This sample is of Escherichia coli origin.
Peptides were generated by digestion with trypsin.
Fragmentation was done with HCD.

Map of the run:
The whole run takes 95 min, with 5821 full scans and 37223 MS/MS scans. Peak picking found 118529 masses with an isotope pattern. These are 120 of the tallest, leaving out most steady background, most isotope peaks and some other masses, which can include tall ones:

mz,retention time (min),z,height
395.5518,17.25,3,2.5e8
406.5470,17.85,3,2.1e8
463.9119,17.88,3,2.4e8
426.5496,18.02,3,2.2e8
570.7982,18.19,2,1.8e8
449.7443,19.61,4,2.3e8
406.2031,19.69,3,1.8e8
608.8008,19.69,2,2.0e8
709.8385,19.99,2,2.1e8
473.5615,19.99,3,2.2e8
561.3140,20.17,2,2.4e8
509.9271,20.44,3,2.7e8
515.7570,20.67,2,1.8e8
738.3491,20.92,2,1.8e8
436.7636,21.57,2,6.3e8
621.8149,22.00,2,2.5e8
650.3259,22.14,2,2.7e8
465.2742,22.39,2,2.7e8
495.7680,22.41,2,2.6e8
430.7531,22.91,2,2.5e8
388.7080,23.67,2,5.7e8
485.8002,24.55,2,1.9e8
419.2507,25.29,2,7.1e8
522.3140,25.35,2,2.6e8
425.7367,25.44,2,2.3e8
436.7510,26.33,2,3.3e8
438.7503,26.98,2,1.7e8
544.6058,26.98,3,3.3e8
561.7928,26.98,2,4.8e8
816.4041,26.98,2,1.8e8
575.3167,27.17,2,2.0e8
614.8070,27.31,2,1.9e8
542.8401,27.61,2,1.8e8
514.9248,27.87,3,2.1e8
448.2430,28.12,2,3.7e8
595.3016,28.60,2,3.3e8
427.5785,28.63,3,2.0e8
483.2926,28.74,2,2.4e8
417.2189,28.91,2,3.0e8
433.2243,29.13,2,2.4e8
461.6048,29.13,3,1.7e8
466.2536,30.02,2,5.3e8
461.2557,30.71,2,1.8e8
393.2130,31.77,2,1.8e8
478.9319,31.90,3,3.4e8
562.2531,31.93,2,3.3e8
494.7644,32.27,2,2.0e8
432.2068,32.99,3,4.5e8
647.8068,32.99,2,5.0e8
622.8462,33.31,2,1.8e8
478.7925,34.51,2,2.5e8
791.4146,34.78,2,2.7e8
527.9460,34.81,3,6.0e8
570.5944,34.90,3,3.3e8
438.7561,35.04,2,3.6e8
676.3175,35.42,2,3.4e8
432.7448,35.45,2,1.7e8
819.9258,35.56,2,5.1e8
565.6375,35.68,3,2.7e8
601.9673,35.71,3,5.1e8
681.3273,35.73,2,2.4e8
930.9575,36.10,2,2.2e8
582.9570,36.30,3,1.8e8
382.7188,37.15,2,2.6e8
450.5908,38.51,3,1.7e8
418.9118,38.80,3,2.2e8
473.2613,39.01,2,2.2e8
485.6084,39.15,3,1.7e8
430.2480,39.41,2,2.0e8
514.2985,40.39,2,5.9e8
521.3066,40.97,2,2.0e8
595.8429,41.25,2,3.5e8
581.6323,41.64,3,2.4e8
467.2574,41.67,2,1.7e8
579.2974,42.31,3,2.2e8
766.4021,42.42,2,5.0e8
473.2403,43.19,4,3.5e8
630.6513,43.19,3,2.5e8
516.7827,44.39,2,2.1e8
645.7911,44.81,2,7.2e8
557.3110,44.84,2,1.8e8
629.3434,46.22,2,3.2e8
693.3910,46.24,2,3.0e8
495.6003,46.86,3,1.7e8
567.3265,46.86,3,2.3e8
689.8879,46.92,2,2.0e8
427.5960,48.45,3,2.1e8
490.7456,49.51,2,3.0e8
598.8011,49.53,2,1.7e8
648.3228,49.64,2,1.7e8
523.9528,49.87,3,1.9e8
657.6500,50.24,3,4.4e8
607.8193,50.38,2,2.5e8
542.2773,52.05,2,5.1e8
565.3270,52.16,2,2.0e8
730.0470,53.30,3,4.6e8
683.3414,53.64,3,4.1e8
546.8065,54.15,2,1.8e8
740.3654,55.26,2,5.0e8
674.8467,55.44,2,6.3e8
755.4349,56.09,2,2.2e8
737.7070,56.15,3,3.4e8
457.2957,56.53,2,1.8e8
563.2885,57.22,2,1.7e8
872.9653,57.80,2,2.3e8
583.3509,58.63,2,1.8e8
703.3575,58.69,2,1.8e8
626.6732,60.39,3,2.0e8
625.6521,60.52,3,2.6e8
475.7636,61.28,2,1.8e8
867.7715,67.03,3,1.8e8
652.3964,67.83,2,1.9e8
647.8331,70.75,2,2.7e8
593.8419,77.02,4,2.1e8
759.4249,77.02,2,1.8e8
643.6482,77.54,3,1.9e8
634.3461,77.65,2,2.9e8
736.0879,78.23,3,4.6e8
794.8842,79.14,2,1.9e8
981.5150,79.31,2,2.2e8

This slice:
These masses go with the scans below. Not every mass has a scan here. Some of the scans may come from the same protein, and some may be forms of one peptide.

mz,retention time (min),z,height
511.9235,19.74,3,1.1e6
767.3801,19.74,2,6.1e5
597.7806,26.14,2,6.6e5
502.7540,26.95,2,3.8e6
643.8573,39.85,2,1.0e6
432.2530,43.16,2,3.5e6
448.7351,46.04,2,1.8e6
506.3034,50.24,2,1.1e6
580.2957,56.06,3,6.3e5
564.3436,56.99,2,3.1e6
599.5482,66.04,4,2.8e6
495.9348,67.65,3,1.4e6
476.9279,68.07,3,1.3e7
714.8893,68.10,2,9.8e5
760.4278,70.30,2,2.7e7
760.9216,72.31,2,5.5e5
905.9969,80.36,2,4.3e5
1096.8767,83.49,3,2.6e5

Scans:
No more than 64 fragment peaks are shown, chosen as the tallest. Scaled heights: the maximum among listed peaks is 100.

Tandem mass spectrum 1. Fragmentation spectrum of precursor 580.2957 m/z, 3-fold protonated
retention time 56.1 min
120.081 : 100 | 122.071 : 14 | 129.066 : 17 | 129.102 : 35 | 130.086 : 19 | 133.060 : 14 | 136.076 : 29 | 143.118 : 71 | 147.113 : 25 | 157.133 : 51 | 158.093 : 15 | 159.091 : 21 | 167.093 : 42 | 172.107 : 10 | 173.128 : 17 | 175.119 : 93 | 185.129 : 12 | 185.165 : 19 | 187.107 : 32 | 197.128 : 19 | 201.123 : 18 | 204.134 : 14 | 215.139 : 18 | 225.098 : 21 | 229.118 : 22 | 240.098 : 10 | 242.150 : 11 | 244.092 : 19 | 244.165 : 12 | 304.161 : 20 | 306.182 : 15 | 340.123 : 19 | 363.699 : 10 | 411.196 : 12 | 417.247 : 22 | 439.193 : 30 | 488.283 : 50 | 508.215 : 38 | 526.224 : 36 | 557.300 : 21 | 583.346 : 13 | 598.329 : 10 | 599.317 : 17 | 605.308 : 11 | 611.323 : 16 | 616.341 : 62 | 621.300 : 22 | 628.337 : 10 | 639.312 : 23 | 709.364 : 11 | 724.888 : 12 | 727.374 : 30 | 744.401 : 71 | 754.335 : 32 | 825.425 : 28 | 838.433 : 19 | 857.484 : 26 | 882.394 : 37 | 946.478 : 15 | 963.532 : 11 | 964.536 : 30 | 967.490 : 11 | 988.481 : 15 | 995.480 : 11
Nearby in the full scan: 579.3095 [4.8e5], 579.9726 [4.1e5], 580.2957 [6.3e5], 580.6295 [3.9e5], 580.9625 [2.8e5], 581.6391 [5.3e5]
Peak assignments:
ion	m/z
internal-AL-CO	157.13
y1-NH3+	158.09
internal-SL-CO	173.13
y1+	175.12
internal-AL	185.13
internal-VS	187.11
internal-SL	201.12
b2+	225.10
internal-LD	229.12
internal-QL	242.15
internal-DQ	244.09
y2+	304.16
b3+	340.12
y6-H2O++	363.70
a4+	411.20
y3+	417.25
b4+	439.19
y4+	488.28
b5-H2O+	508.22
b5+	526.22
y5-H2O+	598.33
y5-NH3+	599.32
y5+	616.34
b6-H2O+	621.30
b6+	639.31
y6-NH3+	727.37
y6+	744.40
b7+	754.34
y7+	857.48
b8+	882.39
b9+	995.48
Suggested sequence: HSDVSLDQLQQALER, 0.99
From: Metal-dependent hydrolase (AU473_26990, A0AAN1APC5)

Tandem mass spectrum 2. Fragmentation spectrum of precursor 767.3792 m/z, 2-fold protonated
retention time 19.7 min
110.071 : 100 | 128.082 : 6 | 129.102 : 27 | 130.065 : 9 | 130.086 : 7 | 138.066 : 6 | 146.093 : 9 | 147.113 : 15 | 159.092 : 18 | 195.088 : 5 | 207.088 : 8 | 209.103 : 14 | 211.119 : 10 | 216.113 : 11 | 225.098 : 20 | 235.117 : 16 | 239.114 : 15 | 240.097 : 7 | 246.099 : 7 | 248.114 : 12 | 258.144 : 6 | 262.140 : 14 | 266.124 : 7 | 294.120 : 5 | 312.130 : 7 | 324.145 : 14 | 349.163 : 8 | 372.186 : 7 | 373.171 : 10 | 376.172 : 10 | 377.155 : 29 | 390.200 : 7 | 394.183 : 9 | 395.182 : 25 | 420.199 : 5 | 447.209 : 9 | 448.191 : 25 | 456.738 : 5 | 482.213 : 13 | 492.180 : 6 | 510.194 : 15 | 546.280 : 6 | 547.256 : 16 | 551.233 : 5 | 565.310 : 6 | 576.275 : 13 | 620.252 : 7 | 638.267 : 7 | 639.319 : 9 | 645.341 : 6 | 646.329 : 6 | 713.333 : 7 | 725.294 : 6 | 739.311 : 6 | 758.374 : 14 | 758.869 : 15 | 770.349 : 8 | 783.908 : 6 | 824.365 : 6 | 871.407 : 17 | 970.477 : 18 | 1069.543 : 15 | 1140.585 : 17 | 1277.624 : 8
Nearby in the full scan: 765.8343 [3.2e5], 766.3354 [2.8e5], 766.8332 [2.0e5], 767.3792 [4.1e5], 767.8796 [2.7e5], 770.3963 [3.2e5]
Peak assignments:
ion	m/z
imm H	110.07
y1-H2O+	129.10
y1-NH3+	130.09
y1+	147.11
imm W	159.09
internal-GH	195.09
internal-HA	209.10
b2-H2O+	239.11
b2-NH3+	240.10
internal-VTG	258.14
y2+	262.14
internal-QH	266.12
internal-HW	324.15
y3-H2O+	372.19
y3-NH3+	373.17
b3-H2O+	376.17
b3-NH3+	377.16
y3+	390.20
b3+	394.18
b4-H2O+	447.21
b4-NH3+	448.19
internal-TGHW	482.21
b5-H2O+	546.28
b5-NH3+	547.26
y4+	576.28
y11++	639.32
b6-H2O+	645.34
b6-NH3+	646.33
y5+	713.33
precursor-H2O++	758.37
precursor-NH3++	758.87
y6+	770.35
y7+	871.41
y8+	970.48
y9+	1069.54
y10+	1140.59
y11+	1277.62
Suggested sequence: QQHAVVTGHWQDK, 0.99
From: L-arabinose isomerase (araA, P58538)

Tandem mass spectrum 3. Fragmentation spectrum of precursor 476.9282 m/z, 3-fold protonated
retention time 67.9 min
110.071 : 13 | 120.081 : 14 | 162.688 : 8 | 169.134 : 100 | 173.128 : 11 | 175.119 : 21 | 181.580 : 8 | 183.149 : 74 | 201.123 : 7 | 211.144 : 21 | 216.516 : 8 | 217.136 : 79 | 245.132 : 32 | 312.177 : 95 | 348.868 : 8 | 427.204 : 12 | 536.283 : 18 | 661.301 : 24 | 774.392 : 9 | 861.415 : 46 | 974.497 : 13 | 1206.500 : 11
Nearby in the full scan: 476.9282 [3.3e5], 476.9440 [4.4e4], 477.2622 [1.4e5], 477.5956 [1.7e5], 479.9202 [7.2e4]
Peak assignments:
ion	m/z
imm H	110.07
imm F	120.08
internal-IS-CO	173.13
y1+	175.12
internal-LP-CO	183.15
internal-IS	201.12
internal-LP	211.14
a2+	217.14
b2+	245.13
y2+	312.18
y3+	427.20
y9++	536.28
y5+	661.30
y6+	774.39
y7+	861.42
y8+	974.50
Suggested sequence: LMLPISLSFDHR, 0.99
From: Dihydrolipoyllysine-residue acetyltransferase component of pyruvate dehydrogenase complex (aceF, P06959)

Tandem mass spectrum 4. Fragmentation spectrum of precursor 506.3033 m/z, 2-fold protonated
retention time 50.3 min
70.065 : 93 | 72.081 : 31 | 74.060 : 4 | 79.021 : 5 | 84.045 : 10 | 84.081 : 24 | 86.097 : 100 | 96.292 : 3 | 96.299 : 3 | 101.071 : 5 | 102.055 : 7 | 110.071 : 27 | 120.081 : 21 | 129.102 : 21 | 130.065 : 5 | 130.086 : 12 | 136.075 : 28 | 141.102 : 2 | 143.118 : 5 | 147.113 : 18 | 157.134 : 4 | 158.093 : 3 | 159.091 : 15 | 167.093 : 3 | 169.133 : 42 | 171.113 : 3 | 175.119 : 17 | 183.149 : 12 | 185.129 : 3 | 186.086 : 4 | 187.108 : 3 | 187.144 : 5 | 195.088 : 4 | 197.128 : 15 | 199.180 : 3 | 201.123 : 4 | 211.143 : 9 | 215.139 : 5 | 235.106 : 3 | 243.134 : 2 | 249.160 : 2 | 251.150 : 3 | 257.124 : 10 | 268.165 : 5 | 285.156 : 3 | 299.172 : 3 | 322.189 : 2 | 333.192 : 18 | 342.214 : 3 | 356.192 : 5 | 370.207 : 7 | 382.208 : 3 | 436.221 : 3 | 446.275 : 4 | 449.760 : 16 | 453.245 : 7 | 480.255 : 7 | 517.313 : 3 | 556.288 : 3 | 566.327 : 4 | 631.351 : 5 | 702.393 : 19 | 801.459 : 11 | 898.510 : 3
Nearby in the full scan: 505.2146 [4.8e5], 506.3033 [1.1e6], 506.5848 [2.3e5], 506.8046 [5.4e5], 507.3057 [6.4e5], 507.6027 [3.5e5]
Peak assignments:
ion	m/z
imm P	70.07
imm V	72.08
imm K-NH3	84.08
imm L/I	86.10
y1-H2O+	129.10
y1-NH3+	130.09
internal-VA-CO	143.12
y1+	147.11
internal-AL-CO	157.13
internal-AN-CO	158.09
imm W	159.09
internal-PV-CO	169.13
internal-VA	171.11
a2+	183.15
internal-AL	185.13
internal-AN	186.09
internal-PV	197.13
b2+	211.14
internal-ANA	257.12
internal-PVA	268.17
internal-VAN	285.16
internal-NAL	299.17
y2+	333.19
internal-VANA	356.19
internal-ANAL	370.21
internal-PVAN	382.21
y3+	446.28
y8++	449.76
internal-PVANA	453.25
y4+	517.31
b6+	566.33
y5+	631.35
y6+	702.39
y7+	801.46
y8+	898.51
Suggested sequence: LPVANALWK, 0.99
From: L-arabinose isomerase (araA, P58538)

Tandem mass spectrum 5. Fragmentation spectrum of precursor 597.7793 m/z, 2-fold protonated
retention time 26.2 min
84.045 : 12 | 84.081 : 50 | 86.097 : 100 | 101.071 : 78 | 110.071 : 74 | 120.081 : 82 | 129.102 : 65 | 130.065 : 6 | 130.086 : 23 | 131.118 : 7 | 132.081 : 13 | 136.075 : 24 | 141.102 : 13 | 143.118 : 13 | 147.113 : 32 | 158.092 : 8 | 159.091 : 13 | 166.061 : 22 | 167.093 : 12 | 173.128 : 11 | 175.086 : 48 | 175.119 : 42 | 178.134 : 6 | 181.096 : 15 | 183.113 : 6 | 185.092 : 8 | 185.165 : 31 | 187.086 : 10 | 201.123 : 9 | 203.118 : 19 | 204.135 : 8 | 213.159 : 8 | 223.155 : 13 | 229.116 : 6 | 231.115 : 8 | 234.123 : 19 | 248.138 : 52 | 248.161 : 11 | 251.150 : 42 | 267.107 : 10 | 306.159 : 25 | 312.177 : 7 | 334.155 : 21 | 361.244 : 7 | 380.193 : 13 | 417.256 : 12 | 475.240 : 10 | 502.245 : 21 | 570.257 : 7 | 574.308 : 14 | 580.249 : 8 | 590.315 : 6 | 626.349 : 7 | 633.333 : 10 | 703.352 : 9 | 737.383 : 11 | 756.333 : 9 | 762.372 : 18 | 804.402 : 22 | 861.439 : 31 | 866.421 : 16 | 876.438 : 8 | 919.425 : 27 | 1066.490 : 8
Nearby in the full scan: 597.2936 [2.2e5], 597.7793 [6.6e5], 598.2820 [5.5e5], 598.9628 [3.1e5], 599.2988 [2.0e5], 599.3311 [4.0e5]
Peak assignments:
ion	m/z
imm E-H2O	84.05
a1+	101.07
imm H	110.07
imm F	120.08
imm Y	136.08
y1-NH3+	158.09
y1+	175.12
a2+	248.14
y2+	312.18
y3+	475.24
y4+	574.31
y5+	703.35
y6+	804.40
y7+	919.43
y8+	1066.49
Suggested sequence: (+57.02)-AFDTEVYHR, 0.70 or anything else, 0.30
From: 3-isopropylmalate dehydrogenase (leuB, Q8X9Z9), if the peptide is right

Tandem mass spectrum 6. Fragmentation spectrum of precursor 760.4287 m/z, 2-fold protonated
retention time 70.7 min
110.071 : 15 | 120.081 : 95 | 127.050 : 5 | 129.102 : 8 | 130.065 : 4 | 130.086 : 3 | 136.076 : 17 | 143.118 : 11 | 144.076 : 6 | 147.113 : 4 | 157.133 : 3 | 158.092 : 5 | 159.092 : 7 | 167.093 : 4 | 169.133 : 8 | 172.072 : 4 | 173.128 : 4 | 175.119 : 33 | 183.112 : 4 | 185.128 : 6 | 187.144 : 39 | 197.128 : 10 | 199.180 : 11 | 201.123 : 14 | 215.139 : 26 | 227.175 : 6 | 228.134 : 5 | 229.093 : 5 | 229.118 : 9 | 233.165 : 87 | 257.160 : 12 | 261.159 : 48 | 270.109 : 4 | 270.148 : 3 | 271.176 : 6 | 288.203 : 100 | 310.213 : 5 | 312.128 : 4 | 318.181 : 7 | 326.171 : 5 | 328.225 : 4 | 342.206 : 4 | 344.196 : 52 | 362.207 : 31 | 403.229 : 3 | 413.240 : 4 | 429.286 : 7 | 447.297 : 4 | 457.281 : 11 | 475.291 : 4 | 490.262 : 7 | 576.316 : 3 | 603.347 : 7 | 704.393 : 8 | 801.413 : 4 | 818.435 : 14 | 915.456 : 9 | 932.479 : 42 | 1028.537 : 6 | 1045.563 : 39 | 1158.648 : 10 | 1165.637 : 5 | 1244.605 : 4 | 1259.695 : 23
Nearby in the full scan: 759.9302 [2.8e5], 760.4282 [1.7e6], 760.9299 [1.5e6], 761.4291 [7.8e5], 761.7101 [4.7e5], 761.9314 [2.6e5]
Peak assignments:
ion	m/z
imm F	120.08
y1-NH3+	158.09
internal-LS-CO	173.13
y1+	175.12
internal-LS-H2O	183.11
internal-IT-CO	187.14
internal-IT-H2O	197.13
internal-II-CO	199.18
internal-LS	201.12
internal-IT	215.14
internal-II	227.18
internal-IN	228.13
internal-NN	229.09
internal-DI	229.12
a2+	233.17
b2+	261.16
y2-NH3+	271.18
y2+	288.20
internal-ITI-H2O	310.21
internal-ITI	328.23
b3-H2O+	344.20
b3+	362.21
y3+	403.23
a4+	447.30
b4-H2O+	457.28
b4+	475.29
y4+	490.26
y5+	603.35
y6+	704.39
y7-NH3+	801.41
y7+	818.44
y8-NH3+	915.46
y8+	932.48
y9-NH3+	1028.54
y9+	1045.56
y10+	1158.65
y11+	1259.70
Suggested sequence: FITIINNTLSDIR, 0.99
From: Dihydrolipoyllysine-residue acetyltransferase component of pyruvate dehydrogenase complex (aceF, P06959)

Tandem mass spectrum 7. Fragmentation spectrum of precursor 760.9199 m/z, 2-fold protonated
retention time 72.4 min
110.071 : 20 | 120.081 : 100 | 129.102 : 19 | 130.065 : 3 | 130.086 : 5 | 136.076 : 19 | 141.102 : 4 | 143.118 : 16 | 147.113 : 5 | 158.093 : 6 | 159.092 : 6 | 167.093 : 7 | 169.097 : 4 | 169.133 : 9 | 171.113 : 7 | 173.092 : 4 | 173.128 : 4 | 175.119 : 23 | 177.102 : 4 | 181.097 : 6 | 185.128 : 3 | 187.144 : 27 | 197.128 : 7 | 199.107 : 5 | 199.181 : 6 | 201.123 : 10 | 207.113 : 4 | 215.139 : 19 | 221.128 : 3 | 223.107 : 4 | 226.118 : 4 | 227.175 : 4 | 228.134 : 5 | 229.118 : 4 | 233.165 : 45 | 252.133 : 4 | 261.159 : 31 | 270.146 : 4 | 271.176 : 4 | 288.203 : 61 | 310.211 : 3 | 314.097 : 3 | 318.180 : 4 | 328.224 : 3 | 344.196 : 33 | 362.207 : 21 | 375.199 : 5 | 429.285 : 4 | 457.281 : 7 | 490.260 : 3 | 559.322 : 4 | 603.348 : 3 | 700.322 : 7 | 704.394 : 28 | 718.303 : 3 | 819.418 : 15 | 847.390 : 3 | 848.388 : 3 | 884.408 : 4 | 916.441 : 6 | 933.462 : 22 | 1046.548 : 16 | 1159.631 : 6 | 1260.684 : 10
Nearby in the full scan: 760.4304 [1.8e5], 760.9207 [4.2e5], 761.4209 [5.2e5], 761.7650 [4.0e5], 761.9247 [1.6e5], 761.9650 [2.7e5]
Compared with scan 6, the neutral mass is about 0.98 Da heavier. The peaks in common include scan 6's b2+, b3+, y1+, y2+, y4+, y5+ and y6+. Shifted by that mass: that scan's y7+ to 819.42, y8+ to 933.46, y9+ to 1046.55, y10+ to 1159.63, y11+ to 1260.68.
Peak assignments:
ion	m/z
imm F	120.08
y1-NH3+	158.09
internal-LS-CO	173.13
y1+	175.12
internal-IT-CO	187.14
internal-IT-H2O	197.13
internal-II-CO	199.18
internal-LS	201.12
internal-IT	215.14
internal-II	227.18
internal-IN	228.13
internal-DI	229.12
a2+	233.17
b2+	261.16
y2-NH3+	271.18
y2+	288.20
internal-ITI-H2O	310.21
internal-ITI	328.22
b3-H2O+	344.20
b3+	362.21
b4-H2O+	457.28
y4+	490.26
y5+	603.35
y6+	704.39
y7+	819.42
y8-NH3+	916.44
y8+	933.46
y9+	1046.55
y10+	1159.63
y11+	1260.68
Suggested sequence: FITIINN(+0.98)TLSDIR, 0.98
From: Dihydrolipoyllysine-residue acetyltransferase component of pyruvate dehydrogenase complex (aceF, P06959)

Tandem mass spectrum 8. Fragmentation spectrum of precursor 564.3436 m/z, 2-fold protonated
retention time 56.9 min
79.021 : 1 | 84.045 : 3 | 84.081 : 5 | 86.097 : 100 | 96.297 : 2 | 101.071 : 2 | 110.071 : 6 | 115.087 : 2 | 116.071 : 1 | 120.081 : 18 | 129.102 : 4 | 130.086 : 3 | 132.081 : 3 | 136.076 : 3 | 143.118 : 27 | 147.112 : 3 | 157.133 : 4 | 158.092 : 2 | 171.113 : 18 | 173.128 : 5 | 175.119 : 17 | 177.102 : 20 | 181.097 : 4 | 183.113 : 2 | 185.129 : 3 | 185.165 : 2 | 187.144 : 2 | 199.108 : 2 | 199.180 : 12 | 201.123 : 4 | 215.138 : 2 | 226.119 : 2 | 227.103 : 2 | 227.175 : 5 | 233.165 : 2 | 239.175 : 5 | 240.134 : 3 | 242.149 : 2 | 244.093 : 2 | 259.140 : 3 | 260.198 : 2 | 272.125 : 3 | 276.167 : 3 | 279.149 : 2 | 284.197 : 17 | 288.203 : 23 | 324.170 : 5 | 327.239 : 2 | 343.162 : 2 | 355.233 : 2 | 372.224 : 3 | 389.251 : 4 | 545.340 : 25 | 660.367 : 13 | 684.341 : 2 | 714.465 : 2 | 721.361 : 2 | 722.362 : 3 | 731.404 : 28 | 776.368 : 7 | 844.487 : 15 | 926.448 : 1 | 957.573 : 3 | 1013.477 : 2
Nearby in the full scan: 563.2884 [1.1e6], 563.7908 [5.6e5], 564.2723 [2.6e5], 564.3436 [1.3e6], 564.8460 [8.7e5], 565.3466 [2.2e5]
Peak assignments:
ion	m/z
imm L/I	86.10
a2+	143.12
internal-LA-CO	157.13
y1-NH3+	158.09
b2+	171.11
y1+	175.12
internal-LA	185.13
internal-IT-CO	187.14
internal-IL-CO	199.18
internal-IT	215.14
internal-IL	227.18
internal-ADG	244.09
y2-NH3+	259.14
internal-DGV	272.13
y2+	276.17
b3+	284.20
internal-ADGV	343.16
y3-NH3+	372.22
y3+	389.25
y5+	545.34
y6+	660.37
y7+	731.40
y8+	844.49
y9+	957.57
Suggested sequence: GILLADGVITR, 0.99
From: Uncharacterized protein YjiL (yjiL, P39383)

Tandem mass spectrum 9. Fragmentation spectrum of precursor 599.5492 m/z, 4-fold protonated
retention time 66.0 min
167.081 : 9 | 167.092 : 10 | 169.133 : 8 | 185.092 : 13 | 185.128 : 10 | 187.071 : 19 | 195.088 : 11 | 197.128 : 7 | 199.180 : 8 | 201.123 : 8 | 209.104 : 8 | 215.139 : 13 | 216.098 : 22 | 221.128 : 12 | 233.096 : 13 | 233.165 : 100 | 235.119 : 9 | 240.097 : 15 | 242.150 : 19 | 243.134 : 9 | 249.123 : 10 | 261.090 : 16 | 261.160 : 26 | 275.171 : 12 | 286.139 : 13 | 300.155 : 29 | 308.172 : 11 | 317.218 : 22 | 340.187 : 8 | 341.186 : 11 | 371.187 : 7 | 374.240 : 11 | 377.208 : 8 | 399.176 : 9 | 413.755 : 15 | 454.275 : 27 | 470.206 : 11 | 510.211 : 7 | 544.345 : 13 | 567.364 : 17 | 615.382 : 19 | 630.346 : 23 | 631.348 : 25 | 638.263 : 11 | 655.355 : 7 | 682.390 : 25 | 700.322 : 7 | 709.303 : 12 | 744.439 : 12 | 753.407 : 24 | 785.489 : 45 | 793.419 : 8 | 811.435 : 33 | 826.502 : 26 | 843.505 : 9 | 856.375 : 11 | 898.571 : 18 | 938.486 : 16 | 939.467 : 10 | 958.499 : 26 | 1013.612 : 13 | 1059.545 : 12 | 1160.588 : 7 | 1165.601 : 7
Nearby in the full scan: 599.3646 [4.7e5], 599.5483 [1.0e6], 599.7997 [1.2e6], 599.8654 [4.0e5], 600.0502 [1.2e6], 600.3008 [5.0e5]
Peak assignments:
ion	m/z
a2+	233.17
b2+	261.16
internal-LHG	308.17
y3+	317.22
internal-GGFH	399.18
y4+	454.28
y5+	567.36
y6+	682.39
y7-H2O+	793.42
y7+	811.44
y17++	939.47
y8+	958.50
y9+	1059.55
y10+	1160.59
Suggested sequence: FLEQGGFHAFTTTFEDLHGLK, 0.99
From: L-arabinose isomerase (araA, P58538)
Probable co-eluting peptide: GEILGIAGLVGAK (2+), giving b2+ 187.07, y3+ 275.17, b3+ 300.16, y4+ 374.24, y6+ 544.35, y7+ 615.38, y9+ 785.49, y10+ 898.57

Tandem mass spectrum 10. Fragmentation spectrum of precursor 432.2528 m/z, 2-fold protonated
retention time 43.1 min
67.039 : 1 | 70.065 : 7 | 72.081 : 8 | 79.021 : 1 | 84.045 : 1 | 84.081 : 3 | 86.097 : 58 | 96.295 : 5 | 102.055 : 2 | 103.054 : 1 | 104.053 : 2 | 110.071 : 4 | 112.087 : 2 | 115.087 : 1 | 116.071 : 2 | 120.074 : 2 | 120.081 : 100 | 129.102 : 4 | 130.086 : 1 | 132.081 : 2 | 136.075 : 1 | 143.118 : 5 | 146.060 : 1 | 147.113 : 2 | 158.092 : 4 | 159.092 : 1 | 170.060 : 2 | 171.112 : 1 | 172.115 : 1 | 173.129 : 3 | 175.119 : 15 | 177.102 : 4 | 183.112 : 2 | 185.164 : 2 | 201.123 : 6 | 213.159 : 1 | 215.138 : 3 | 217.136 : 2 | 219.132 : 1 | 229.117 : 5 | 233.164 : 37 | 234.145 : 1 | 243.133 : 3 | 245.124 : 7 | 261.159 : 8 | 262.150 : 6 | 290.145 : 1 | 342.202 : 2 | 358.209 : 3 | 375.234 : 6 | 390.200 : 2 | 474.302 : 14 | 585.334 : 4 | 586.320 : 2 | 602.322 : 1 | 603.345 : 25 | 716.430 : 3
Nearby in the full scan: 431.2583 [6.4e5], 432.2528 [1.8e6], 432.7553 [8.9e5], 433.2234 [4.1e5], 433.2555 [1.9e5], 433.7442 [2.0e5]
Peak assignments:
ion	m/z
imm V	72.08
imm E-H2O	84.05
imm L/I	86.10
imm E	102.06
imm R-NH3	112.09
imm F	120.08
y1-NH3+	158.09
internal-IS-CO	173.13
y1+	175.12
internal-IS-H2O	183.11
internal-VI-CO	185.16
internal-IS	201.12
internal-VI	213.16
internal-LE-CO	215.14
internal-EV	229.12
a2+	233.16
internal-LE	243.13
y2-NH3+	245.12
b2+	261.16
y2+	262.15
internal-LEV	342.20
y3-NH3+	358.21
y3+	375.23
b3+	390.20
y4+	474.30
y5-H2O+	585.33
y5-NH3+	586.32
y5+	603.35
y6+	716.43
Suggested sequence: FLEVISR, 0.99
From: Uncharacterized protein YjiL (yjiL, P39383)

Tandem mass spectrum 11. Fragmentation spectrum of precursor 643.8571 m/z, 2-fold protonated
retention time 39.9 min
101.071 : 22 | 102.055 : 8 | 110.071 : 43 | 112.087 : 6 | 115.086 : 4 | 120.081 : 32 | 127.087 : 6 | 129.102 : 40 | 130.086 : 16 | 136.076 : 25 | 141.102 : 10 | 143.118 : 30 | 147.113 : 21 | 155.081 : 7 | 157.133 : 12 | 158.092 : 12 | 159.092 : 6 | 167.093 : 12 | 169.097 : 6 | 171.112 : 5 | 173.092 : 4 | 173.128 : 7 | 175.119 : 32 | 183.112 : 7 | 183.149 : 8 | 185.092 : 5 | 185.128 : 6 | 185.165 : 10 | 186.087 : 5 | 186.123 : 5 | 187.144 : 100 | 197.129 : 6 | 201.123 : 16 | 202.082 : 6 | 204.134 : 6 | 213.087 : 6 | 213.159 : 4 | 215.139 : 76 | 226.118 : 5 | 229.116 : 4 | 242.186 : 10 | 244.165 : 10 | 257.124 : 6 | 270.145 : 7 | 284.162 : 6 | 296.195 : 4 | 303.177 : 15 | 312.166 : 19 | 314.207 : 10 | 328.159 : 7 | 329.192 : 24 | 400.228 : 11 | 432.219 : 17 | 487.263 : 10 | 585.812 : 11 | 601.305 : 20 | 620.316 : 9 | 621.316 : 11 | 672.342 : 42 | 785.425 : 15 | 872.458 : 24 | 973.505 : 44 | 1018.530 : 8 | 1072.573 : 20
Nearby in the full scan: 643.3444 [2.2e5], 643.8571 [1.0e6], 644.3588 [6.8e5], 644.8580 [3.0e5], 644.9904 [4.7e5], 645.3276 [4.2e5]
Peak assignments:
ion	m/z
imm R-NH3	112.09
internal-PG-CO	127.09
internal-AP-CO	141.10
internal-PG	155.08
internal-IA-CO	157.13
y1-NH3+	158.09
internal-AP	169.10
internal-VT-CO	173.13
y1+	175.12
internal-VT-H2O	183.11
internal-IA	185.13
internal-LV-CO	185.17
internal-AN	186.09
a2+	187.14
b2-H2O+	197.13
internal-VT	201.12
internal-NS	202.08
internal-LV	213.16
b2+	215.14
internal-APG	226.12
b3-H2O+	296.20
y3-NH3+	312.17
b3+	314.21
y7-NH3++	328.16
y3+	329.19
y4+	400.23
y5+	487.26
y6+	601.31
y7+	672.34
y8+	785.43
y9+	872.46
y10+	973.51
y11+	1072.57
Suggested sequence: TLVTSIANSAPGR, 0.99
From: NADH-quinone oxidoreductase subunit L (nuoL, P33607)

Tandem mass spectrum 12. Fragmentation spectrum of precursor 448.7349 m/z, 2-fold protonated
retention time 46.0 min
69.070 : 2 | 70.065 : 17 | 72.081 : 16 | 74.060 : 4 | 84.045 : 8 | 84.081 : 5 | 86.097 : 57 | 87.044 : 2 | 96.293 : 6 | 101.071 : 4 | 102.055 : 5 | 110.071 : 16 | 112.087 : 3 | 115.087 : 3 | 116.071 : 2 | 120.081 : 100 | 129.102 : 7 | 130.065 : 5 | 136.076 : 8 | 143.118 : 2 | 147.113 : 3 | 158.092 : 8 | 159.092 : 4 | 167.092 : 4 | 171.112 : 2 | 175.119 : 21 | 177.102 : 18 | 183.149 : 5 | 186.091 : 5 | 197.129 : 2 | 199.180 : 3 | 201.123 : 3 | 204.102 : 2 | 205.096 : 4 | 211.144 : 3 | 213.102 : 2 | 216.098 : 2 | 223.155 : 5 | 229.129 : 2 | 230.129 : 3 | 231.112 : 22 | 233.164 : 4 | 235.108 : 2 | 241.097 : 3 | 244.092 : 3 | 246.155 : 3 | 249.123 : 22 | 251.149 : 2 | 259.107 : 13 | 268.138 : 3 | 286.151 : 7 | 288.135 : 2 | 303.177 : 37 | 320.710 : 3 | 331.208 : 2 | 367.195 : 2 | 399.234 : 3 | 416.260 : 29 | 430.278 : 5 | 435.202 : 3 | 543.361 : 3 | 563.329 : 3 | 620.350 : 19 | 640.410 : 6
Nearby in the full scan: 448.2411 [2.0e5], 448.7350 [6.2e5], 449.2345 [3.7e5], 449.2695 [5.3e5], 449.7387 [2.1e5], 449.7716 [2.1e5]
Peak assignments:
ion	m/z
imm E-H2O	84.05
imm L/I	86.10
a1+	102.06
imm R-NH3	112.09
imm F	120.08
internal-IG-CO	143.12
y1-NH3+	158.09
internal-IG	171.11
y1+	175.12
internal-FG-CO	177.10
internal-FG	205.10
y2-NH3+	229.13
y2+	246.16
a2+	249.12
b2-H2O+	259.11
y3-NH3+	286.15
y3+	303.18
y4-NH3+	399.23
y4+	416.26
y5+	563.33
y6+	620.35
Suggested sequence: EFGFIGAR, 0.99
From: L-arabinose isomerase (araA, P58538)
Probable co-eluting peptide: WAPLVVGR (2+), giving y3+ 331.21, y4+ 430.28, y5+ 543.36, y6+ 640.41

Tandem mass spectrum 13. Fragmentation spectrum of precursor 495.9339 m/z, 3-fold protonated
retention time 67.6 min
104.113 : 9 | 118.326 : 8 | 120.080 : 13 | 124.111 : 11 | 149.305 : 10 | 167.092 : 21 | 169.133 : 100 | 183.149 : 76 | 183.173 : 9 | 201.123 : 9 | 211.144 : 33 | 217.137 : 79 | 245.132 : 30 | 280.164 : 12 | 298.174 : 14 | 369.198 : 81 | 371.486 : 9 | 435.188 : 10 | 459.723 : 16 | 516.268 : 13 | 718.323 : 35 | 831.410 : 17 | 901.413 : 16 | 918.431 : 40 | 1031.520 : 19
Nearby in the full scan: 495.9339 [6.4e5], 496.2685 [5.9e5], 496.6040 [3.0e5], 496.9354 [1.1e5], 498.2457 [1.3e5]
Relative to scan 3, this peptide measures about 57.02 Da heavier. The peaks in common include that scan's b2+. Shifted by that mass: scan 3's y2+ to 369.20, y5+ to 718.32, y6+ to 831.41, y7+ to 918.43, y8+ to 1031.52.
Peak assignments:
ion	m/z
imm F	120.08
internal-LP-CO	183.15
internal-IS	201.12
internal-LP	211.14
a2+	217.14
b2+	245.13
internal-PIS-H2O	280.16
internal-PIS	298.17
y2+	369.20
y7++	459.72
y8++	516.27
y5+	718.32
y6+	831.41
y7-NH3+	901.41
y7+	918.43
y8+	1031.52
Suggested sequence: LMLPISLSFDH(+57.02)R, 0.75 or anything else, 0.25
From: Dihydrolipoyllysine-residue acetyltransferase component of pyruvate dehydrogenase complex (aceF, P06959), if the peptide is right

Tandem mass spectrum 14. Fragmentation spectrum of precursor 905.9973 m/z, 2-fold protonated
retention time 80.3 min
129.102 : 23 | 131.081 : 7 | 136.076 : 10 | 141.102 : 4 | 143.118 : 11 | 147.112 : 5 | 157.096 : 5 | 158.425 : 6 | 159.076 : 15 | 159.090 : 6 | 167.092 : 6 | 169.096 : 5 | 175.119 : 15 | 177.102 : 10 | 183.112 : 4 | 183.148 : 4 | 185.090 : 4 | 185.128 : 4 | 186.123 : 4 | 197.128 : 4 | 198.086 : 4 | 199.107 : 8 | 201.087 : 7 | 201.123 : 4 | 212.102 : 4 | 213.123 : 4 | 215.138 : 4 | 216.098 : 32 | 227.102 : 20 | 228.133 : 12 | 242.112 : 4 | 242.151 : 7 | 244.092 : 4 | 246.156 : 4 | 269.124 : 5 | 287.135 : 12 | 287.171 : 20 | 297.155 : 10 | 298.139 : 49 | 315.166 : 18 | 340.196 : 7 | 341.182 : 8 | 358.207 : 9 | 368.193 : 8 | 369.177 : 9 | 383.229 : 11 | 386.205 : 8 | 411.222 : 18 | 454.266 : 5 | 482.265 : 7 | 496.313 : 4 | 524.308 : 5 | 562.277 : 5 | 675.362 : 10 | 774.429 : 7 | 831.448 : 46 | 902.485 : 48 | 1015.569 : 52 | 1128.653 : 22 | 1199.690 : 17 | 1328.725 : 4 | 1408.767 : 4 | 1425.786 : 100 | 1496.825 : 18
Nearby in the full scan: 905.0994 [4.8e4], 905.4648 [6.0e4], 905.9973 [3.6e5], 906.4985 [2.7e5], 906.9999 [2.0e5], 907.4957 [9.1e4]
Peak assignments:
ion	m/z
internal-GV-CO	129.10
a2+	131.08
internal-AP-CO	141.10
internal-GV	157.10
b2+	159.08
internal-AP	169.10
y1+	175.12
internal-AI	185.13
b3-H2O+	198.09
internal-PE-CO	199.11
internal-EA	201.09
b3+	216.10
internal-PE	227.10
internal-IN	228.13
internal-LAG	242.15
y2+	246.16
a4+	287.17
b4-H2O+	297.16
internal-APE	298.14
b4+	315.17
a5+	358.21
b5-H2O+	368.19
internal-APEA	369.18
b5+	386.21
internal-PEAI	411.22
internal-PEAIL	524.31
y5+	562.28
y6+	675.36
y7+	774.43
y8+	831.45
y9+	902.49
y10+	1015.57
y11+	1128.65
y12+	1199.69
y13+	1328.73
y14-NH3+	1408.77
y14+	1425.79
y15+	1496.83
Suggested sequence: SAGVAPEAILAGVINAMAR, 0.99
From: Uncharacterized protein YjiL (yjiL, P39383)

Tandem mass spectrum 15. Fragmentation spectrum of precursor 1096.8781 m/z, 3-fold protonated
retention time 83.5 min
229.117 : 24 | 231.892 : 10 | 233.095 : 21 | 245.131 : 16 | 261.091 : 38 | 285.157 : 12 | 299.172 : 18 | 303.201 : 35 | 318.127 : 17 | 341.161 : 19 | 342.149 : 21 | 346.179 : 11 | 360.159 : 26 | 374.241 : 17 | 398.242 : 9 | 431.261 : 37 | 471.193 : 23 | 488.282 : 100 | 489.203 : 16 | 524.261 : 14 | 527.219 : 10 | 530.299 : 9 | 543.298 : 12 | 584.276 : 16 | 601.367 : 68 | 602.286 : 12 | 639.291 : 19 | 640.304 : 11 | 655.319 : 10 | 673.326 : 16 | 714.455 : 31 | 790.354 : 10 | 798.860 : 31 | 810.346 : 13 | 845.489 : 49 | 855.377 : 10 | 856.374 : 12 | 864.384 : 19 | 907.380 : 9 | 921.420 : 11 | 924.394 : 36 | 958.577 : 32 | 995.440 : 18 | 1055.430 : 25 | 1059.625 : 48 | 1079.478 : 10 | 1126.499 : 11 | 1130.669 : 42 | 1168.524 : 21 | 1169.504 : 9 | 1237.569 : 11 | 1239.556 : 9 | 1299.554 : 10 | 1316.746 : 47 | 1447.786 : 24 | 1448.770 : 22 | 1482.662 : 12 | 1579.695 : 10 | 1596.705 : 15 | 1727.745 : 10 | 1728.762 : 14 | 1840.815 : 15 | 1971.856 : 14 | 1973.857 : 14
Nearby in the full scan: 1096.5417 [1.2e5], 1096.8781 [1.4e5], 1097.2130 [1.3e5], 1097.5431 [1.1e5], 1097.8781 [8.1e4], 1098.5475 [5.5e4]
Peak assignments:
ion	m/z
internal-VE	229.12
a2+	233.10
internal-ML	245.13
b2+	261.09
internal-GGAV	285.16
internal-LGGA	299.17
y3+	303.20
internal-MW	318.13
b3-H2O+	342.15
internal-TLM	346.18
b3+	360.16
y4+	374.24
y5+	431.26
b4-H2O+	471.19
y6+	488.28
b4+	489.20
internal-PAHFA	524.26
b5-H2O+	584.28
y7+	601.37
b5+	602.29
internal-PAHFAD	639.29
b6-H2O+	655.32
b6+	673.33
y8+	714.46
b15-NH3++	790.35
b15++	798.86
y9+	845.49
b16-H2O++	855.38
b16++	864.38
y10+	958.58
y11+	1059.63
b19++	1079.48
y12+	1130.67
y13+	1316.75
y14+	1447.79
b14+	1482.66
b15-NH3+	1579.70
b15+	1596.71
b16+	1727.75
b16+ M+1	1728.76
b17+	1840.82
b18+	1971.86
Suggested sequence: EMVELAPAHFADGNNMLMWATLMLLGGAVGK isolated at M+1, 0.99
From: NADH-quinone oxidoreductase subunit L (nuoL, P33607)

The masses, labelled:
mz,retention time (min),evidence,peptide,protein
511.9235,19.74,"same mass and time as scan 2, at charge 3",QQHAVVTGHWQDK,araA
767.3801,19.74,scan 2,QQHAVVTGHWQDK,araA
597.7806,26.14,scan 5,(+57.02)-AFDTEVYHR (uncertain),"leuB, if the peptide is right"
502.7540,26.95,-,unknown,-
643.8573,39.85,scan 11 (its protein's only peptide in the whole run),TLVTSIANSAPGR,nuoL (rests on one peptide)
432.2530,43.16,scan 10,FLEVISR,yjiL
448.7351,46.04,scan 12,EFGFIGAR,araA
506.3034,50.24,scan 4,LPVANALWK,araA
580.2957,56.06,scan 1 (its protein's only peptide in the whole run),HSDVSLDQLQQALER,Metal-dependent hydrolase (A0AAN1APC5) (rests on one peptide)
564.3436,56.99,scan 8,GILLADGVITR,yjiL
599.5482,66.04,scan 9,FLEQGGFHAFTTTFEDLHGLK,araA
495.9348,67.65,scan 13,LMLPISLSFDH(+57.02)R (uncertain),"aceF, if the peptide is right"
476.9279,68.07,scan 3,LMLPISLSFDHR,aceF
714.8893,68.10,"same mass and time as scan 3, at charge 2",LMLPISLSFDHR,aceF
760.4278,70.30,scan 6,FITIINNTLSDIR,aceF
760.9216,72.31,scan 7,FITIINN(+0.98)TLSDIR,aceF
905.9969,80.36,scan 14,SAGVAPEAILAGVINAMAR,yjiL
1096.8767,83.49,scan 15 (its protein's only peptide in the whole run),EMVELAPAHFADGNNMLMWATLMLLGGAVGK isolated at M+1,nuoL (rests on one peptide)

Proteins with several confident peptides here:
- Scans 2, 4, 9 and 12: 4 peptides of L-arabinose isomerase (araA, P58538). These scans cover residues 132-139, 142-154, 266-286 and 422-430 of its 500 residues.
- Scans 3, 6 and 7: 2 peptides of Dihydrolipoyllysine-residue acetyltransferase component of pyruvate dehydrogenase complex (aceF, P06959). These scans cover residues 593-604 and 614-626 of its 630 residues. Scan 13 may belong here too.
- Scans 8, 10 and 14: 3 peptides of Uncharacterized protein YjiL (yjiL, P39383). These scans cover residues 16-26, 129-135 and 173-191 of its 255 residues.
- Scans 11 and 15: 2 peptides of NADH-quinone oxidoreductase subunit L (nuoL, P33607). These scans cover residues 199-229 and 517-529 of its 613 residues.